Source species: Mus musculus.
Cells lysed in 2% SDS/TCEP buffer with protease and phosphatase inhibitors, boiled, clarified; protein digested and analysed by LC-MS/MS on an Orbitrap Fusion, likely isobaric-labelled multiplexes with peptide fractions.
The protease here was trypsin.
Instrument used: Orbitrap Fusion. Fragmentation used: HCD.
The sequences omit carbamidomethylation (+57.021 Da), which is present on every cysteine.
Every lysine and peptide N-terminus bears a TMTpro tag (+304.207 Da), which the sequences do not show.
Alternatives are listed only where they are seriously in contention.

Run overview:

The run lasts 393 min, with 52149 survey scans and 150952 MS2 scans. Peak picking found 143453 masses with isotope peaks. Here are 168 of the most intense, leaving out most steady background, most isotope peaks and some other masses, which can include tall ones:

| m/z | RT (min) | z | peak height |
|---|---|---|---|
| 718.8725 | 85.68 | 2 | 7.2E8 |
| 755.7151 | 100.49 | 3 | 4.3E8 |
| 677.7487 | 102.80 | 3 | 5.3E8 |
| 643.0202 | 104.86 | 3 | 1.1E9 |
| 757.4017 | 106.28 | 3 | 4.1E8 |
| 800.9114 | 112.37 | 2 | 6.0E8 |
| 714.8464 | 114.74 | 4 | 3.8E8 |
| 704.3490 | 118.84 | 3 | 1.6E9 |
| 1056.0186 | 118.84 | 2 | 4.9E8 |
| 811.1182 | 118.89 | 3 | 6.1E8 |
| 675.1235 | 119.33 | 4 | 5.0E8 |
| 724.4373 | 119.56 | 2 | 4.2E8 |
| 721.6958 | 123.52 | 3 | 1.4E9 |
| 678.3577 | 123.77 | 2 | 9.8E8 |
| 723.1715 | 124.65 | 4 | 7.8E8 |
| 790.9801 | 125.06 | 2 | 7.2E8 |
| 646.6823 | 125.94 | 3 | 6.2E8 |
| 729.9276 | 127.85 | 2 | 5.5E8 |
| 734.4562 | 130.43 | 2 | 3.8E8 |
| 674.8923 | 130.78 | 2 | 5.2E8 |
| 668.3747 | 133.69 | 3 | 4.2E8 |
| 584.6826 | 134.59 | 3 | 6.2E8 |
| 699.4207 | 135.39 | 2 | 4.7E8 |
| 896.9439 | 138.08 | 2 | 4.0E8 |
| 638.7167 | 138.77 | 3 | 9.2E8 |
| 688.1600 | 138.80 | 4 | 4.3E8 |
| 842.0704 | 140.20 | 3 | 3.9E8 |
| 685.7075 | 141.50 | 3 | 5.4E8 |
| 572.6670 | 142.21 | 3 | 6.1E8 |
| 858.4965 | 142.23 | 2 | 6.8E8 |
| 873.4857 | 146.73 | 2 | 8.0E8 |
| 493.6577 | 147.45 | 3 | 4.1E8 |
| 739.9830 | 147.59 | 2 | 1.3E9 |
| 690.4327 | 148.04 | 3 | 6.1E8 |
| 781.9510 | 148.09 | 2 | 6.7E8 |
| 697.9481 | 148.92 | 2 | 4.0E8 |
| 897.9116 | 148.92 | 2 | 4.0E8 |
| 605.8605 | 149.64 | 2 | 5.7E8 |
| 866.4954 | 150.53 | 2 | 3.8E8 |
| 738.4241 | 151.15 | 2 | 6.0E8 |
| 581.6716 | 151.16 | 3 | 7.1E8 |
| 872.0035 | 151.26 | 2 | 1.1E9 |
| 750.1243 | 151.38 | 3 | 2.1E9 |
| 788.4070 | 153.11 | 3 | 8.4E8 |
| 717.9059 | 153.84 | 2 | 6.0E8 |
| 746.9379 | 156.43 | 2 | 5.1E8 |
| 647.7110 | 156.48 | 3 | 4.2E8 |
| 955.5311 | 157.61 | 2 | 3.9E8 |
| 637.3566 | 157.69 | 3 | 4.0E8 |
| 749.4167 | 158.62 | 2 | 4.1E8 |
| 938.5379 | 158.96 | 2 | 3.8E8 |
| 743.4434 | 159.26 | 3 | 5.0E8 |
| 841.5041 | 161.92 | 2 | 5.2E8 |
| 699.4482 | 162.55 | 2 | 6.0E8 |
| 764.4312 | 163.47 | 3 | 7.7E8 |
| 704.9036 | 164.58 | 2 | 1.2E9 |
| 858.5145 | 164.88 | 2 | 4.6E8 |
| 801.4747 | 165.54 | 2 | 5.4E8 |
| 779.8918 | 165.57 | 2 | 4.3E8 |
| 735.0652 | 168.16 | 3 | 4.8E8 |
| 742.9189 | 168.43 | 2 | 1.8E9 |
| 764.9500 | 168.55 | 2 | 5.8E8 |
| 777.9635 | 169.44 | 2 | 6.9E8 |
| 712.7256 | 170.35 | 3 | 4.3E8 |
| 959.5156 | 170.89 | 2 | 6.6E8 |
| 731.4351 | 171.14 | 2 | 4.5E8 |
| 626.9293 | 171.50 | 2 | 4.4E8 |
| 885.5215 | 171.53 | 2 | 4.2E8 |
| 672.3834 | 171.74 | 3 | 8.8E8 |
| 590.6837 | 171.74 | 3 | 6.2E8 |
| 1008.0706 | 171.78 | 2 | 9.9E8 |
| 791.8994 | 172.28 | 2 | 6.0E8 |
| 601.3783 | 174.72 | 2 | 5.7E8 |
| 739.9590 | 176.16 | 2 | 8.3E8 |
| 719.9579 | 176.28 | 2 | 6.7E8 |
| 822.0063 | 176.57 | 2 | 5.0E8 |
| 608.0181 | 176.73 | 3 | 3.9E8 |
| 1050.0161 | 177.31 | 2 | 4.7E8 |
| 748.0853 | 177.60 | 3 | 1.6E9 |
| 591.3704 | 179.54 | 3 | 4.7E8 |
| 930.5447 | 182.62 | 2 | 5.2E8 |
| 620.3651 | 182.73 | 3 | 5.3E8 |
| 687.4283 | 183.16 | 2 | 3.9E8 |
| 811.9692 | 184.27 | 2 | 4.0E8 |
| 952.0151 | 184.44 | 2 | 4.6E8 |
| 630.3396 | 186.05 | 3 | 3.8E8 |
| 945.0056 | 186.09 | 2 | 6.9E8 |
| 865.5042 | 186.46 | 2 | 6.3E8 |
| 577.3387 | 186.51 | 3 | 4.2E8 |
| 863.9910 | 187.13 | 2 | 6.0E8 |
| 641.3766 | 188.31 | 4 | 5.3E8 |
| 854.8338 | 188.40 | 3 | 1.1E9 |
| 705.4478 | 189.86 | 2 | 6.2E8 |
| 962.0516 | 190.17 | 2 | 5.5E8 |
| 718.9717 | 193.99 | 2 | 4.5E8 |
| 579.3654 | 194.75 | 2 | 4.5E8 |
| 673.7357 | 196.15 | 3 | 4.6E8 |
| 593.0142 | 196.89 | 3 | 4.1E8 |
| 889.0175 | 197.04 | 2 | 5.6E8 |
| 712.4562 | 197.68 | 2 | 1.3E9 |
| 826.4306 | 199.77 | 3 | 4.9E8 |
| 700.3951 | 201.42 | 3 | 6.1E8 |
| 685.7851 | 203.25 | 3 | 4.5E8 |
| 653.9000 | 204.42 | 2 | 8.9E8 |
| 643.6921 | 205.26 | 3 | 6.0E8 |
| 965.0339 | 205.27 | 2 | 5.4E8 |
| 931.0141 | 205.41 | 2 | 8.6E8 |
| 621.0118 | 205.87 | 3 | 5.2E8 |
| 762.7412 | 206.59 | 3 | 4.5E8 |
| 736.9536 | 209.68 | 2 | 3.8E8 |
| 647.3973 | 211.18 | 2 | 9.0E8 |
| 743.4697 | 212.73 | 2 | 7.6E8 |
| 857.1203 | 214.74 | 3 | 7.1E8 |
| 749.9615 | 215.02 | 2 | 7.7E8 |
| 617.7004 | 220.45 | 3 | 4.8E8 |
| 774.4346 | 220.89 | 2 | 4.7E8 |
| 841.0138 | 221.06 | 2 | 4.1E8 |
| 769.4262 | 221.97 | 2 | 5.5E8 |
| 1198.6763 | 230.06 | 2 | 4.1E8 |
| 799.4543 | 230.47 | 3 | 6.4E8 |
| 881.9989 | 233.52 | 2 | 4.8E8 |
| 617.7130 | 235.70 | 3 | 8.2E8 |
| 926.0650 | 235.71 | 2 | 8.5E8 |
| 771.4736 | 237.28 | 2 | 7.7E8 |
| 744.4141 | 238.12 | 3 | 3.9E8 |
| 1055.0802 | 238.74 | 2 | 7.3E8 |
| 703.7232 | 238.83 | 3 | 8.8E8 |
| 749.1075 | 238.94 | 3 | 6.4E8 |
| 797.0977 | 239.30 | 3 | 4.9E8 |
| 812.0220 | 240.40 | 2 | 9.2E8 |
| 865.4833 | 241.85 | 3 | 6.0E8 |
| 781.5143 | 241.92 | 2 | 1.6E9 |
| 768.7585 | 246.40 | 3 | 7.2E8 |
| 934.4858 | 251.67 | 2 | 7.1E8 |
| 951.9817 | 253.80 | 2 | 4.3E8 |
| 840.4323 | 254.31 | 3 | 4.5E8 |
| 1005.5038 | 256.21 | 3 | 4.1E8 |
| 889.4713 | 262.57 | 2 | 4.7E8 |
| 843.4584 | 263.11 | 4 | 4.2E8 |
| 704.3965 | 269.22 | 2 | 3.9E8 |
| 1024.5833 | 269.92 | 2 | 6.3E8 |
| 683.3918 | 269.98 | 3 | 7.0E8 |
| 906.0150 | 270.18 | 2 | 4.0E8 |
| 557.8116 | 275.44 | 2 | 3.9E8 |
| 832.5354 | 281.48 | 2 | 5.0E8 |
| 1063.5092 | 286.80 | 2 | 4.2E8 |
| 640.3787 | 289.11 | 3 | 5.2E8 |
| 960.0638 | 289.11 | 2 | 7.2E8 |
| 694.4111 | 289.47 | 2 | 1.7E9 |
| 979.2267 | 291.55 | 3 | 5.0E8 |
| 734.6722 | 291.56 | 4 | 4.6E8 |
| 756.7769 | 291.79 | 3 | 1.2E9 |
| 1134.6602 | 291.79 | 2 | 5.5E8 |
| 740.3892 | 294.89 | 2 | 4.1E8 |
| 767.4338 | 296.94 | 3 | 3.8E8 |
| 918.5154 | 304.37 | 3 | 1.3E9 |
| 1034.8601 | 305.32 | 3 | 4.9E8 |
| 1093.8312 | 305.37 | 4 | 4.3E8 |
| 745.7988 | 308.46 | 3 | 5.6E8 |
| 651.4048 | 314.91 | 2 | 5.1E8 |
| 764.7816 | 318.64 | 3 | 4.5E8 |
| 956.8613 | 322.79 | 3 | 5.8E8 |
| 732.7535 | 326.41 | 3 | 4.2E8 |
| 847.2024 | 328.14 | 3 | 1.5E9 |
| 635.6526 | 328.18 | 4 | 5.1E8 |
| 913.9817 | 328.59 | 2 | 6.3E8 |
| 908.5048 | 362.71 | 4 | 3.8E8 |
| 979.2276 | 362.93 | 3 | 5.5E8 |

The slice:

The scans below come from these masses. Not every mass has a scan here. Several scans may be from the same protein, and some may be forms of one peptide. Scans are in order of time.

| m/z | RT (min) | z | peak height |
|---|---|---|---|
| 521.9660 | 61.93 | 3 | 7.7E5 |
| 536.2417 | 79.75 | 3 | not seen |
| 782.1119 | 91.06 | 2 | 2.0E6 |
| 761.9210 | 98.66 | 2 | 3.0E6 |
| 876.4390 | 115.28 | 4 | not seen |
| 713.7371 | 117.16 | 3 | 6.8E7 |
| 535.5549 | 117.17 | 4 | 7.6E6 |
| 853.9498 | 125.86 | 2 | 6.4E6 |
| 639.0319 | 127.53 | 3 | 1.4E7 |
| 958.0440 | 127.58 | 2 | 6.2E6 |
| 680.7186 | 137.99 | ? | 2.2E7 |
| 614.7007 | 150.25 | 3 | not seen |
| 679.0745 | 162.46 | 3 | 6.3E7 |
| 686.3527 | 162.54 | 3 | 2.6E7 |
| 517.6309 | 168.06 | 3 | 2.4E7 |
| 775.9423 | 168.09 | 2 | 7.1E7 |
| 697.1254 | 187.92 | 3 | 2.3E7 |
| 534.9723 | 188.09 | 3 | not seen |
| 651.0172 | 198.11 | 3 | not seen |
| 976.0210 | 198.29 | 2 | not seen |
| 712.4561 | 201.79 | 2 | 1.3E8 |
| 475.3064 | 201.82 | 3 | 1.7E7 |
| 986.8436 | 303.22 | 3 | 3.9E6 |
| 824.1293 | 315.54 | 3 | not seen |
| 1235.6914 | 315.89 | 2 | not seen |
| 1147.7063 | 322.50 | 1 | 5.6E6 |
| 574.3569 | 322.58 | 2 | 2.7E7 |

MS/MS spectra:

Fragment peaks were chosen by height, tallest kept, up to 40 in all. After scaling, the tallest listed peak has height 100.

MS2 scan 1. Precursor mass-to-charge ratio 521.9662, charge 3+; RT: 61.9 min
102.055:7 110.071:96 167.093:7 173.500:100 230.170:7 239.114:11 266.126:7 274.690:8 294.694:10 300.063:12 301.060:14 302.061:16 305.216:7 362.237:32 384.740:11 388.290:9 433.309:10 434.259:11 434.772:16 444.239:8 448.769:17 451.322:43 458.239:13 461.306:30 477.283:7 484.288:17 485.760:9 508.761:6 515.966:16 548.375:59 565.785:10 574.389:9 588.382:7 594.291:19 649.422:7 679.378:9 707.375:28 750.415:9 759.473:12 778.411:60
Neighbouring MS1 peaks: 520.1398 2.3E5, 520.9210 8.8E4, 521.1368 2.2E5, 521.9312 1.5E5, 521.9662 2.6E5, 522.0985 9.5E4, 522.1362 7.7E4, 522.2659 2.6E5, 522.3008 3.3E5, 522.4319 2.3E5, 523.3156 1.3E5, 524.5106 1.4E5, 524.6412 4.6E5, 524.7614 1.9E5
Identified fragments: {"y_1+": 451.322, "y_2+": 548.375, "y_2++": 274.690, "y_3+": 649.422, "b_1+": 434.259, "b_2+": 594.291, "b_3+": 707.375, "b_4+": 778.411, "b_5++": 458.239, "b_6++": 508.761, "y_1-H2O+": 433.309, "y_4-H2O++": 384.740, "a_3+": 679.378, "a_4+": 750.415, "precursor-H2O+++": 515.966, "int. HT": 239.114, "imm. E": 102.055, "imm. H": 110.071, "tag ion": 305.216}
Possible peptides:
* ECLAHTPK: 99%
Source protein: Glutathione S-transferase omega-1 (Gsto1, O09131)

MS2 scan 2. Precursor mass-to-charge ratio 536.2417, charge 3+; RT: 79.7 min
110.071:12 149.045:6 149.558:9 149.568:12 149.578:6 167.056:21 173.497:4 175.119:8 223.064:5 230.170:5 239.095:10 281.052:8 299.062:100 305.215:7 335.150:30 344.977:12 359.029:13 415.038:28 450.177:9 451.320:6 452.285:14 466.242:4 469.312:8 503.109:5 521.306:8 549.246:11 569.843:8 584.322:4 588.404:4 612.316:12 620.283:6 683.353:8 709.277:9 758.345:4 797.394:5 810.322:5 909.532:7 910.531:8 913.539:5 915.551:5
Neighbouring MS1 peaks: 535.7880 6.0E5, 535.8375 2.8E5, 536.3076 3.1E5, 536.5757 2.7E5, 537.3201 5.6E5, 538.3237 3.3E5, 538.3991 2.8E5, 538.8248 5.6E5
Identified fragments: {"y_1+": 175.119, "y_2+": 335.150, "y_3+": 450.177, "y_4+": 549.246, "y_5+": 709.277, "y_6+": 810.322, "b_1+": 452.285, "b_2+": 612.316, "b_3+": 683.353, "b_4+": 797.394, "a_2+": 584.322, "tag ion": 305.215}
Possible peptides:
* FCANTCVDCR: 99%
Source protein: Four and a half LIM domains protein 1 (Fhl1, P97447)

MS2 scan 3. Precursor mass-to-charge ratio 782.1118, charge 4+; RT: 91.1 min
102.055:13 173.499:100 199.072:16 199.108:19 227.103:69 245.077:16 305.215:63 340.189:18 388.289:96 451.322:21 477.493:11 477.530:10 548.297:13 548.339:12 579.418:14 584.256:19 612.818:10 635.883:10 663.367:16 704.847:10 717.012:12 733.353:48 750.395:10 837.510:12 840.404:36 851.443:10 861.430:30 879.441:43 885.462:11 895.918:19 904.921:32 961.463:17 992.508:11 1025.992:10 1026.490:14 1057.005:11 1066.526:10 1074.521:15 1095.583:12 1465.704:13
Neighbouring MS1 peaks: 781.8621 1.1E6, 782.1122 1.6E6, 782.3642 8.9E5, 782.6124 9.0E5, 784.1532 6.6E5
Identified fragments: no ion series assigned
Possible peptides: unidentified

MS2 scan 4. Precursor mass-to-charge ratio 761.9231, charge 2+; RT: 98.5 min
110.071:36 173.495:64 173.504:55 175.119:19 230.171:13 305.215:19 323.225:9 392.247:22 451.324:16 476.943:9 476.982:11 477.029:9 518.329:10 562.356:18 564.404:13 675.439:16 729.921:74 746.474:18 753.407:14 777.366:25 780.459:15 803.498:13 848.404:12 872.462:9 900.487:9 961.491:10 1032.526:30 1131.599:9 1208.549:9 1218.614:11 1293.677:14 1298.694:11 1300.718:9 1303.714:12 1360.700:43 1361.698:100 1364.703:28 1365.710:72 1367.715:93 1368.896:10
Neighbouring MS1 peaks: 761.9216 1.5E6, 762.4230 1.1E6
Identified fragments: {"y_1+": 175.119, "y_7+": 777.366, "y_8+": 848.404, "y_9+": 961.491, "y_10+": 1032.526, "y_11+": 1131.599, "b_1+": 392.247, "b_3+": 562.356, "b_4+": 675.439, "b_5+": 746.474, "b_6+": 803.498, "precursor-NH3++": 753.407, "tag ion": 305.215}
Possible peptides:
* SVALAGCGQLSR: 99%
Source protein: F-box/LRR-repeat protein 15 (Fbxl15, Q91W61)

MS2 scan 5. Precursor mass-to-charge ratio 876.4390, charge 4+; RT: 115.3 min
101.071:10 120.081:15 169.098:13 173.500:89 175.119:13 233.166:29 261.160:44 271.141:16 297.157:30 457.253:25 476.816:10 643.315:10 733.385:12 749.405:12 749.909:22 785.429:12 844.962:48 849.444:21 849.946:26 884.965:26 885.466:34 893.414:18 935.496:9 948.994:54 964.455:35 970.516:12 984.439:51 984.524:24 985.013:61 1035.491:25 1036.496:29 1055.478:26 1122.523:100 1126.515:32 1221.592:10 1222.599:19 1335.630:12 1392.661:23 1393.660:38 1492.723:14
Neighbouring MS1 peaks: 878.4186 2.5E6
Identified fragments: {"y_1+": 175.119, "y_5+": 457.253, "y_7+": 643.315, "y_10+": 984.439, "y_11+": 1055.478, "y_12+": 1126.515, "b_12++": 749.405, "b_14++": 849.444, "b_15++": 884.965, "b_16++": 948.994, "y_13-H2O+": 1221.592, "int. AQA": 271.141, "int. QAP": 297.157, "imm. Q": 101.071, "b_14++ M+1": 849.946, "b_15++ M+1": 885.466}
Possible peptides:
* VAASPRPGAEEQAEAQAPAQLAAPEDADAGGPR: 90%
Source protein: General transcription factor 3C polypeptide 1 (Gtf3c1, Q8K284)

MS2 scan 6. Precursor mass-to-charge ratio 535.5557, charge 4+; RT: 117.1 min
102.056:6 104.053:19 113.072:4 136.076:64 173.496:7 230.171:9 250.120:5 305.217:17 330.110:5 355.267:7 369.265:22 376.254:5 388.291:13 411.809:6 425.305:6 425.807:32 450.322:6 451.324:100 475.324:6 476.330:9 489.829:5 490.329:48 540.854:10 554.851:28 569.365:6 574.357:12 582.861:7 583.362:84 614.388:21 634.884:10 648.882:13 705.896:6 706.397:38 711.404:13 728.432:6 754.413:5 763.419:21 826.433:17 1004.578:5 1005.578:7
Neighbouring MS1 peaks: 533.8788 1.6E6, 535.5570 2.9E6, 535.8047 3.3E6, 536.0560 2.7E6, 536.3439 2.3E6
Identified fragments: {"y_1+": 451.324, "y_2+": 614.388, "y_3+": 728.432, "b_1++": 369.265, "b_2++": 425.807, "b_3++": 490.329, "b_4++": 554.851, "b_5++": 583.362, "b_6++": 648.882, "b_7++": 706.397, "b_8++": 763.419, "y_3-NH3+": 711.404, "y_4-NH3+": 826.433, "b_5-H2O++": 574.357, "b_8-H2O++": 754.413, "imm. E": 102.056, "imm. M": 104.053, "imm. Y": 136.076, "tag ion": 305.217}
Possible peptides:
* KLEEGMDNYK: 99%
Source protein: Glutathione S-transferase omega-1 (Gsto1, O09131)

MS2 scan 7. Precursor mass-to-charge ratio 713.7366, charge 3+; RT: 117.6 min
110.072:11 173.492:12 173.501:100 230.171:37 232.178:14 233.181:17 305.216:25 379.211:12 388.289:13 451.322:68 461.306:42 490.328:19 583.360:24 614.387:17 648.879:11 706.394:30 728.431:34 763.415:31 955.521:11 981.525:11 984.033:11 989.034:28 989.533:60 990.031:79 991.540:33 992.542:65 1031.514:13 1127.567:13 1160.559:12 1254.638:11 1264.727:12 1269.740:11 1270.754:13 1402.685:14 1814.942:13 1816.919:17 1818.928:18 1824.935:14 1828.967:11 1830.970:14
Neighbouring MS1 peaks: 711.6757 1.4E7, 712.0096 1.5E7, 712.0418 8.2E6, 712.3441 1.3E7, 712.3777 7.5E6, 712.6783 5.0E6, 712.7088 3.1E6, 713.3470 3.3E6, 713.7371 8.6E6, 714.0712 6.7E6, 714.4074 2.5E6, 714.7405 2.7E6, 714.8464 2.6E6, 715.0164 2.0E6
Same neutral mass as scan 6, in a different charge state. Shared peaks include scan 6's b_3++, b_5++, b_6++, b_7++, b_8++, y_1+, y_2+ and y_3+.
Identified fragments: {"y_1+": 451.322, "y_2+": 614.387, "y_3+": 728.431, "y_6+": 1031.514, "y_7+": 1160.559, "y_9+": 1402.685, "b_3++": 490.328, "b_5++": 583.360, "b_6++": 648.879, "b_7++": 706.394, "b_8++": 763.415, "tag ion": 305.216}
Possible peptides:
* KLEEGMDNYK: 99%
Source protein: Glutathione S-transferase omega-1 (Gsto1, O09131)

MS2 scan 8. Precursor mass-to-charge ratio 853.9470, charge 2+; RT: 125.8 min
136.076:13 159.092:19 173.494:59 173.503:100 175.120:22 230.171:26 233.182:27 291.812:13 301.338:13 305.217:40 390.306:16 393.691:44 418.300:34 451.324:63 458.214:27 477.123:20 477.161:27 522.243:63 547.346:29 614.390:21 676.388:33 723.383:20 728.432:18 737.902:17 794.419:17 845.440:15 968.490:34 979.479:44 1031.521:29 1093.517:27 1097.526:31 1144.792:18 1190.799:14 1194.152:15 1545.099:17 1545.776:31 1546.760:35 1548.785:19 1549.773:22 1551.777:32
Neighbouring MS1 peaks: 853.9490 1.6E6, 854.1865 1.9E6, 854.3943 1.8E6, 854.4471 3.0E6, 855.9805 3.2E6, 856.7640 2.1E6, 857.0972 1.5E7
Relative to scan 7, the neutral mass is about 432.31 Da lighter. The peaks in common include that scan's y_1+, y_2+, y_3+ and y_6+.
Identified fragments: {"y_1+": 451.324, "y_2+": 614.390, "y_3+": 728.432, "y_6+": 1031.521, "b_1+": 418.300, "b_2+": 547.346, "b_3+": 676.388, "b_6+": 979.479, "b_7+": 1093.517, "a_1+": 390.306, "precursor-NH3++": 845.440, "imm. Y": 136.076, "tag ion": 305.217}
Possible peptides:
* LEEGMDNYK: 99%
Source protein: Glutathione S-transferase omega-1 (Gsto1, O09131)

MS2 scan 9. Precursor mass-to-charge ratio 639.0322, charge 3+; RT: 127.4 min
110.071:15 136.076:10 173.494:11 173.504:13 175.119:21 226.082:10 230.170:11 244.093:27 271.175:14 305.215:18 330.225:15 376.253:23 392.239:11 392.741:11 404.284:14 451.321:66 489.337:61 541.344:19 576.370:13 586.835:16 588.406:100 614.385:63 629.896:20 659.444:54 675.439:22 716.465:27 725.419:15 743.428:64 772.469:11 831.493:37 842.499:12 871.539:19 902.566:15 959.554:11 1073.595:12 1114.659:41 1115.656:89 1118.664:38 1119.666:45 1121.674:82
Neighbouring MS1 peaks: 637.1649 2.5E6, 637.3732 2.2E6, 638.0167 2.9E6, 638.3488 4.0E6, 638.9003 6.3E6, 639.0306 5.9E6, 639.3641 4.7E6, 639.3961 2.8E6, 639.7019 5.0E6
Identified fragments: {"y_1+": 451.321, "y_2+": 614.385, "y_3+": 743.428, "y_4+": 842.499, "b_1+": 376.253, "b_2+": 489.337, "b_3+": 588.406, "b_4+": 659.444, "b_5+": 716.465, "b_6+": 831.493, "b_7+": 959.554, "b_8+": 1073.595, "y_3-H2O+": 725.419, "int. DQ": 244.093, "imm. Y": 136.076, "tag ion": 305.215}
Possible peptides:
* AIVAGDQNVEYK: 99%
Source protein: Four and a half LIM domains protein 1 (Fhl1, P97447)

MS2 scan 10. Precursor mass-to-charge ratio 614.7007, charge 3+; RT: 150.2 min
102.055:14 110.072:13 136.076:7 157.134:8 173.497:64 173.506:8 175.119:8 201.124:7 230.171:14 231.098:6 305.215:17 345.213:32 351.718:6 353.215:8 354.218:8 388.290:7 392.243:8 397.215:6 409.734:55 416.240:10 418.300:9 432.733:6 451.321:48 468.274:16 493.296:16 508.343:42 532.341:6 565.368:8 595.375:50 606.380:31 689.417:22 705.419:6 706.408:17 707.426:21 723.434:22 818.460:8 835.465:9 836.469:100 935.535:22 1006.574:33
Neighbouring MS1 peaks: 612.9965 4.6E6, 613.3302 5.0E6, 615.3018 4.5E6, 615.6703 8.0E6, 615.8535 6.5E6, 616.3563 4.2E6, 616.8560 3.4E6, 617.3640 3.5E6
Identified fragments: {"y_1+": 451.321, "y_2+": 508.343, "y_3+": 595.375, "y_4+": 723.434, "b_1+": 392.243, "b_2+": 493.296, "b_3+": 606.380, "b_4+": 707.426, "b_5+": 836.469, "b_6+": 935.535, "b_7+": 1006.574, "y_4-H2O+": 705.419, "y_4-NH3+": 706.408, "y_4-H2O++": 353.215, "b_4-H2O+": 689.417, "b_5-H2O+": 818.460, "int. TE": 231.098, "imm. E": 102.055, "tag ion": 305.215}
Possible peptides:
* STITEVALQSGK: 99%
Source protein: Heme A synthase COX15 (Cox15, Q8BJ03)

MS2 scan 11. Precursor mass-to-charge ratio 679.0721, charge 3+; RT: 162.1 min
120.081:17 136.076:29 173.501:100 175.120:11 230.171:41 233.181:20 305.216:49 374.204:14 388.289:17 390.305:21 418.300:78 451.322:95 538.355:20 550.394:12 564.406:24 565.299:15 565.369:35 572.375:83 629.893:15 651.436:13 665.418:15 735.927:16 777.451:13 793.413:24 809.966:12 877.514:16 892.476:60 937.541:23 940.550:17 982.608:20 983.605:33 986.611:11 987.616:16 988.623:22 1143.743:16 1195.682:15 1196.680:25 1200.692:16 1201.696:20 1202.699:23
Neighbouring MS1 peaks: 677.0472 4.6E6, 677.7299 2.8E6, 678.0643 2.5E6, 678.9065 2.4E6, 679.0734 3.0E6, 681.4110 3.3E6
Identified fragments: {"y_1+": 451.322, "y_4+": 1143.743, "y_4++": 572.375, "y_5++": 629.893, "y_7++": 735.927, "b_1+": 418.300, "b_2+": 565.369, "b_4+": 777.451, "b_5+": 892.476, "a_1+": 390.305, "imm. F": 120.081, "imm. Y": 136.076, "tag ion": 305.216}
Possible peptides:
* LFPDDPYKK: 99%
Source protein: Glutathione S-transferase omega-1 (Gsto1, O09131)

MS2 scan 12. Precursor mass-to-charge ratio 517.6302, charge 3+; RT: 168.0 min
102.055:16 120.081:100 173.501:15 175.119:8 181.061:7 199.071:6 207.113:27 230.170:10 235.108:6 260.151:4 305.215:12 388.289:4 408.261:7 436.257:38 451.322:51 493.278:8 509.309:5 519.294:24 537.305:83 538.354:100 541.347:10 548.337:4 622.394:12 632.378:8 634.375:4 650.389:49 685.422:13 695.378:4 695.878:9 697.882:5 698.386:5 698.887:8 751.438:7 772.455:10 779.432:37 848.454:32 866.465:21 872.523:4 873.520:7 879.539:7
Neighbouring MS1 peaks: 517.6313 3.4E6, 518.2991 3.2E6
Identified fragments: {"y_1+": 451.322, "y_2+": 538.354, "y_3+": 685.422, "y_4+": 772.455, "b_1+": 436.257, "b_2+": 537.305, "b_3+": 650.389, "b_4+": 779.432, "b_5+": 866.465, "b_2-H2O+": 519.294, "b_3-H2O+": 632.378, "b_5-H2O+": 848.454, "a_1+": 408.261, "a_2+": 509.309, "a_3+": 622.394, "a_4+": 751.438, "int. SF-CO": 207.113, "int. SF": 235.108, "imm. E": 102.055, "imm. F": 120.081, "tag ion": 305.215}
Possible peptides:
* MTLESFSK: 99%
Source protein: Glutathione S-transferase omega-1 (Gsto1, O09131)

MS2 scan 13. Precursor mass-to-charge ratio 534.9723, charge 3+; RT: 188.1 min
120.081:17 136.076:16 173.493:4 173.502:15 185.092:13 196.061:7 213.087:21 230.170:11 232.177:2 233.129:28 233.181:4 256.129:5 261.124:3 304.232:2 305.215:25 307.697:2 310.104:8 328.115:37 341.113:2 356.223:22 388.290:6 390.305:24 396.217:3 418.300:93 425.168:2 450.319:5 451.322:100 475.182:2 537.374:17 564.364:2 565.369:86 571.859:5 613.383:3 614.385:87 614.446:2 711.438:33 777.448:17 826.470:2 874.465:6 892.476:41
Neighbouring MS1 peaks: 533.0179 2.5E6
Against scan 11, this peptide measures about 432.30 Da lighter. Shared peaks include scan 11's b_1+, b_2+, b_4+, b_5+ and y_1+. Shifted by that mass, divided by the ion's charge: scan 11's y_4+ to 711.438 (y_3+ here), y_4++ to 356.223 (y_3++ here).
Identified fragments: {"y_1+": 451.322, "y_2+": 614.385, "y_2++": 307.697, "y_3+": 711.438, "y_3++": 356.223, "y_4+": 826.470, "b_1+": 418.300, "b_2+": 565.369, "b_4+": 777.448, "b_5+": 892.476, "b_5-H2O+": 874.465, "a_1+": 390.305, "a_2+": 537.374, "int. PD-CO": 185.092, "int. PD": 213.087, "int. PY-CO": 233.129, "int. PY": 261.124, "int. PDD": 328.115, "int. PDDP": 425.168, "int. FPDD": 475.182, "imm. F": 120.081, "imm. Y": 136.076, "tag ion": 305.215}
Possible peptides:
* LFPDDPYK: 99%
Source protein: Glutathione S-transferase omega-1 (Gsto1, O09131)

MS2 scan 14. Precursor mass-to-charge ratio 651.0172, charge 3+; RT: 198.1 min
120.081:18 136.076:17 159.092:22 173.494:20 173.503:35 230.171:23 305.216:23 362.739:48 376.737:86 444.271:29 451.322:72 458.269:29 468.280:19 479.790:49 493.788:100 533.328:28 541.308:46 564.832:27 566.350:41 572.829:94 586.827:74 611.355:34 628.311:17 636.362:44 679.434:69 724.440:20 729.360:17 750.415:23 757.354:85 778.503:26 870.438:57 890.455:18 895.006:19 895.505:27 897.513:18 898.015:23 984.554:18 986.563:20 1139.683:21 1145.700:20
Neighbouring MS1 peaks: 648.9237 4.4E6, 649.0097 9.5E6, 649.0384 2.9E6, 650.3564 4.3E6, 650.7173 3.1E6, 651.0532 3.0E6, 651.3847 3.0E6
Identified fragments: {"y_1+": 451.322, "y_2+": 611.355, "y_3+": 724.440, "y_5+": 984.554, "y_6++": 541.308, "b_1+": 468.280, "b_2+": 628.311, "b_3+": 757.354, "b_4+": 870.438, "a_3+": 729.360, "imm. Y": 136.076, "tag ion": 305.216}
Possible peptides:
* YCELPPYLCK: 99%
Source protein: Lysophospholipase D GDPD1 (Gdpd1, Q9CRY7)

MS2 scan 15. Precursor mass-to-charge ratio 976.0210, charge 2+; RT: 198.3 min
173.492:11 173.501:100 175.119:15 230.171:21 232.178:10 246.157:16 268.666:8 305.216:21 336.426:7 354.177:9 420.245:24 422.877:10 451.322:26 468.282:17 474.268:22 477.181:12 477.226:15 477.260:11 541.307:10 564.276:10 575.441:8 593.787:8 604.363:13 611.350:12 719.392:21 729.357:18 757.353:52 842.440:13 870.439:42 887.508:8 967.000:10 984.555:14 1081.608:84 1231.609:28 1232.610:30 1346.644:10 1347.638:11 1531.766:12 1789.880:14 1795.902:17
Same neutral mass as scan 14, in a different charge state and at about the same time. Recurring here: that scan's b_1+, b_3+, b_4+, y_1+, y_2+, y_5+ and y_6++.
Identified fragments: {"y_1+": 451.322, "y_2+": 611.350, "y_4+": 887.508, "y_5+": 984.555, "y_6+": 1081.608, "y_6++": 541.307, "b_1+": 468.282, "b_3+": 757.353, "b_4+": 870.439, "a_3+": 729.357, "a_4+": 842.440, "tag ion": 305.216}
Possible peptides:
* YCELPPYLCK: 99%
Source protein: Lysophospholipase D GDPD1 (Gdpd1, Q9CRY7)

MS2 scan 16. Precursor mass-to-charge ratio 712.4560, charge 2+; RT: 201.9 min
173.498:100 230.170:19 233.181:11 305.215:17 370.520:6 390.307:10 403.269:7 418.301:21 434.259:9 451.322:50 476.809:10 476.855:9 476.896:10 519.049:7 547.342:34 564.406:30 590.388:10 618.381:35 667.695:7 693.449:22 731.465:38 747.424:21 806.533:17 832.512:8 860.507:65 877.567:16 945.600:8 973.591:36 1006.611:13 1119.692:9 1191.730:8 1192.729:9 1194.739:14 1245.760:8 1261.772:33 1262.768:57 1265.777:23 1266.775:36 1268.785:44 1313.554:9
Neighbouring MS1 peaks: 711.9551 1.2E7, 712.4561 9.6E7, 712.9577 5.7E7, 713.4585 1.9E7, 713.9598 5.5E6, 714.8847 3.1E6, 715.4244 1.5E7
Identified fragments: {"y_1+": 451.322, "y_2+": 564.406, "y_3+": 693.449, "y_4+": 806.533, "y_5+": 877.567, "y_6+": 1006.611, "b_1+": 418.301, "b_2+": 547.342, "b_3+": 618.381, "b_4+": 731.465, "b_5+": 860.507, "b_6+": 973.591, "a_1+": 390.307, "a_3+": 590.388, "a_5+": 832.512, "a_6+": 945.600, "tag ion": 305.215}
Possible peptides:
* LEALELK: 99%
Source protein: Glutathione S-transferase omega-1 (Gsto1, O09131) (or a close relative)

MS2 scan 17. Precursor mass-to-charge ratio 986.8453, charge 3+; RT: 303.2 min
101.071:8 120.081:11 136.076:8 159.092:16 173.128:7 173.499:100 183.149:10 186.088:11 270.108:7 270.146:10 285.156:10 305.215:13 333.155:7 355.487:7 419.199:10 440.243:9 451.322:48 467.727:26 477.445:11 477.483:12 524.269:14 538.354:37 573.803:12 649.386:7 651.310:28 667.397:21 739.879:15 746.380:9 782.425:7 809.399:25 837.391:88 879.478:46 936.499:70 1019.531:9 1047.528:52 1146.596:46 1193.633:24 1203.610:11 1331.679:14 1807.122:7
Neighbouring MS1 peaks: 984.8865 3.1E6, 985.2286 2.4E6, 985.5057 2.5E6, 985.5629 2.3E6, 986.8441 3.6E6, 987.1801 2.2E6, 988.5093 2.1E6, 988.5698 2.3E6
Identified fragments: {"y_1+": 451.322, "y_2+": 538.354, "y_3+": 667.397, "y_4+": 782.425, "y_5+": 879.478, "y_5++": 440.243, "y_6+": 936.499, "y_9+": 1193.633, "b_3+": 651.310, "b_4+": 837.391, "b_6+": 1047.528, "b_7+": 1146.596, "b_8+": 1203.610, "b_9+": 1331.679, "y_3-H2O+": 649.386, "a_4+": 809.399, "a_6+": 1019.531, "int. GQ": 186.088, "int. GPD": 270.108, "int. VGQ": 285.156, "int. GQF": 333.155, "imm. Q": 101.071, "imm. F": 120.081, "imm. W": 159.092, "tag ion": 305.215}
Possible peptides:
* GECWPIVGQFSSIGSLGPDESK: 99%
Source protein: Tyrosyl-DNA phosphodiesterase 1 (Tdp1, Q8BJ37)

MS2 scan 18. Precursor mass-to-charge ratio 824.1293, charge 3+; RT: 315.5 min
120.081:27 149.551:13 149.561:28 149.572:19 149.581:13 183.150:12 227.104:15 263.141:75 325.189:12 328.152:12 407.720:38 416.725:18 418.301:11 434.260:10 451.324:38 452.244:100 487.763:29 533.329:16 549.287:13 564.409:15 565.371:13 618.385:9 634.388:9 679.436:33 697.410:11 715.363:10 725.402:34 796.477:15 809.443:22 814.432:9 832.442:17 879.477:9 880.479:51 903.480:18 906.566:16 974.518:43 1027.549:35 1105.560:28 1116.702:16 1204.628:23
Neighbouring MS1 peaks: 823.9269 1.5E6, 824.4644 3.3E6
Identified fragments: {"y_1+": 451.324, "y_2+": 564.409, "y_3+": 679.436, "y_5+": 906.566, "y_7+": 1116.702, "b_1+": 434.260, "b_2+": 533.329, "b_4+": 809.443, "b_5+": 880.479, "b_6+": 1027.549, "int. PIN": 325.189, "int. PET": 328.152, "imm. F": 120.081}
Possible peptides:
* EVFEAFPETPINIDIK: 99%
Source protein: Lysophospholipase D GDPD1 (Gdpd1, Q9CRY7)

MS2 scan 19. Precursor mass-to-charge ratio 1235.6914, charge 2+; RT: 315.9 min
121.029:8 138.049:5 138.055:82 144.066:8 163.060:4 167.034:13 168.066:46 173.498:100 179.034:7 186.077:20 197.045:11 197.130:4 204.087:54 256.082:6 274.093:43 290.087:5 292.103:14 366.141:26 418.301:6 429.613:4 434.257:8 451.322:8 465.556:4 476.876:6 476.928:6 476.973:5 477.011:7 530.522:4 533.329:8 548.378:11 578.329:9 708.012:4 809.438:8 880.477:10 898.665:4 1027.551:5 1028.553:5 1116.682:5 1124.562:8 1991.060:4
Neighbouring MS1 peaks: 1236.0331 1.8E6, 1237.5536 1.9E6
The same neutral mass as scan 18, in a different charge state and at about the same time. The peaks in common include that scan's b_1+, b_2+, b_4+, b_5+, b_6+, y_1+ and y_7+.
Identified fragments: {"y_1+": 451.322, "y_7+": 1116.682, "b_1+": 434.257, "b_2+": 533.329, "b_4+": 809.438, "b_5+": 880.477, "b_6+": 1027.551, "b_6+ M+1": 1028.553}
Possible peptides:
* EVFEAFPETPINIDIK: 90%
Source protein: Lysophospholipase D GDPD1 (Gdpd1, Q9CRY7)

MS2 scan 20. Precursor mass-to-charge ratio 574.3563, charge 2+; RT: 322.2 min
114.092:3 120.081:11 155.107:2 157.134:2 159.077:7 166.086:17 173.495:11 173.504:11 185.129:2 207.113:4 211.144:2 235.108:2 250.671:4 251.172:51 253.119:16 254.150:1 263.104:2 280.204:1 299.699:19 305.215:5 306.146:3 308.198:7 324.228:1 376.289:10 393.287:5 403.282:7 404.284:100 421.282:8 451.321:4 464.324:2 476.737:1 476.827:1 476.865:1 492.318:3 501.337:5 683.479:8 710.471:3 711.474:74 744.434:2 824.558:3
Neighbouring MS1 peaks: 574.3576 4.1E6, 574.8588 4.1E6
Identified fragments: {"y_1+": 166.086, "y_2+": 253.119, "y_7+": 744.434, "b_1+": 404.284, "b_2+": 501.337, "b_4+": 711.474, "b_5+": 824.558, "y_2-H2O+": 235.108, "y_3-H2O+": 306.146, "a_1+": 376.289, "a_4+": 683.479, "int. IA-CO": 157.134, "int. AS": 159.077, "int. IA": 185.129, "int. PL": 211.144, "int. PPL": 308.198, "int. PLI": 324.228, "int. PPLI": 421.282, "int. PPLIA": 492.318, "imm. F": 120.081, "tag ion": 305.215}
Possible peptides:
* VPPLIASF: 99%
Source protein: Glutathione S-transferase omega-1 (Gsto1, O09131)

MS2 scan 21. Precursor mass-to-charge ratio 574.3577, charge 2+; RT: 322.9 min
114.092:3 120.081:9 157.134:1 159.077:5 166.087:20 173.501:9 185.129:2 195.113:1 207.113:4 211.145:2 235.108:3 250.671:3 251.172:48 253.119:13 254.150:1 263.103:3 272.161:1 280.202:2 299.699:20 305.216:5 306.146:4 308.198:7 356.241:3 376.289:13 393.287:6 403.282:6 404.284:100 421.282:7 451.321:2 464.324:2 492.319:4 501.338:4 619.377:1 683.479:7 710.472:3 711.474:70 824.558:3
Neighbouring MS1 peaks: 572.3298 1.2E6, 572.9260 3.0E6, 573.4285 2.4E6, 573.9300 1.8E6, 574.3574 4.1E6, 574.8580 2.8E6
Same precursor as scan 20. Recurring here: that scan's b_1+, b_2+, b_4+, b_5+, y_1+ and y_2+.
Identified fragments: {"y_1+": 166.087, "y_2+": 253.119, "b_1+": 404.284, "b_2+": 501.338, "b_4+": 711.474, "b_5+": 824.558, "y_2-H2O+": 235.108, "y_3-H2O+": 306.146, "a_1+": 376.289, "a_4+": 683.479, "int. IA-CO": 157.134, "int. AS": 159.077, "int. IA": 185.129, "int. PP": 195.113, "int. PL": 211.145, "int. IAS-H2O": 254.150, "int. IAS": 272.161, "int. PPL": 308.198, "int. PPLI": 421.282, "int. PPLIA": 492.319, "imm. F": 120.081, "tag ion": 305.216}
Possible peptides:
* VPPLIASF: 99%
Source protein: Glutathione S-transferase omega-1 (Gsto1, O09131)

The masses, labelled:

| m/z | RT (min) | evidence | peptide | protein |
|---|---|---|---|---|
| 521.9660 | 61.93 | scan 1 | ECLAHTPK | Gsto1 |
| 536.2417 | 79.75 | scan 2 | FCANTCVDCR | Fhl1 |
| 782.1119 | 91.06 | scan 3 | unknown | - |
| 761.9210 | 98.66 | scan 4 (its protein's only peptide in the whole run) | SVALAGCGQLSR | Fbxl15 (rests on one peptide) |
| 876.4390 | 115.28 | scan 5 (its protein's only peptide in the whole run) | VAASPRPGAEEQAEAQAPAQLAAPEDADAGGPR | Gtf3c1 (rests on one peptide) |
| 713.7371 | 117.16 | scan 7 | KLEEGMDNYK | Gsto1 |
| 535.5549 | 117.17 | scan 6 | KLEEGMDNYK | Gsto1 |
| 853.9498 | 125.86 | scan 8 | LEEGMDNYK | Gsto1 |
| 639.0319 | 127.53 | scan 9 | AIVAGDQNVEYK | Fhl1 |
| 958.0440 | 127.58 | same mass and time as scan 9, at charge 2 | AIVAGDQNVEYK | Fhl1 |
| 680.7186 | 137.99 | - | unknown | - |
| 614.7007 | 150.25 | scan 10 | STITEVALQSGK | Cox15 |
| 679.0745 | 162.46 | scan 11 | LFPDDPYKK | Gsto1 |
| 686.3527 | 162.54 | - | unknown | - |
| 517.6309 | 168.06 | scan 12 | MTLESFSK | Gsto1 |
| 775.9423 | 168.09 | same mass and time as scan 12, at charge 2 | MTLESFSK | Gsto1 |
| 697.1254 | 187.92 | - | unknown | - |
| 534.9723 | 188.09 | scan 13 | LFPDDPYK | Gsto1 |
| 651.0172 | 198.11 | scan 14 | YCELPPYLCK | Gdpd1 |
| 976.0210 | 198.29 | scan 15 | YCELPPYLCK | Gdpd1 |
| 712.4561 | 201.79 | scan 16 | LEALELK | Gsto1 (or a close relative) |
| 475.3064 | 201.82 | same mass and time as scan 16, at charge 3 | LEALELK | Gsto1 (or a close relative) |
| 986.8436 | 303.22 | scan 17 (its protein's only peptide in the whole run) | GECWPIVGQFSSIGSLGPDESK | Tdp1 (rests on one peptide) |
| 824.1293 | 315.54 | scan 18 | EVFEAFPETPINIDIK | Gdpd1 |
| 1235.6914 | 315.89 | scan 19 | EVFEAFPETPINIDIK | Gdpd1 |
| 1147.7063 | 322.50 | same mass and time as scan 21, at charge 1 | VPPLIASF | Gsto1 |
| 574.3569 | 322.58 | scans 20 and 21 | VPPLIASF | Gsto1 |

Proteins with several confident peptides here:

- Scans 1, 6, 7, 8, 11, 12, 13, 16, 20 and 21: 8 peptides of Glutathione S-transferase omega-1 (Gsto1, O09131). These scans cover residues 102-110, 115-130, 152-161 and 183-197 of its 240 residues. 1 of the peptides could also come from a close relative.
- Scans 2 and 9: 2 peptides of Four and a half LIM domains protein 1 (Fhl1, P97447). These scans cover residues 35-44 and 107-118 of its 280 residues.
- Scans 14, 15, 18 and 19: 2 peptides of Lysophospholipase D GDPD1 (Gdpd1, Q9CRY7). These scans cover residues 106-115 and 138-153 of its 314 residues.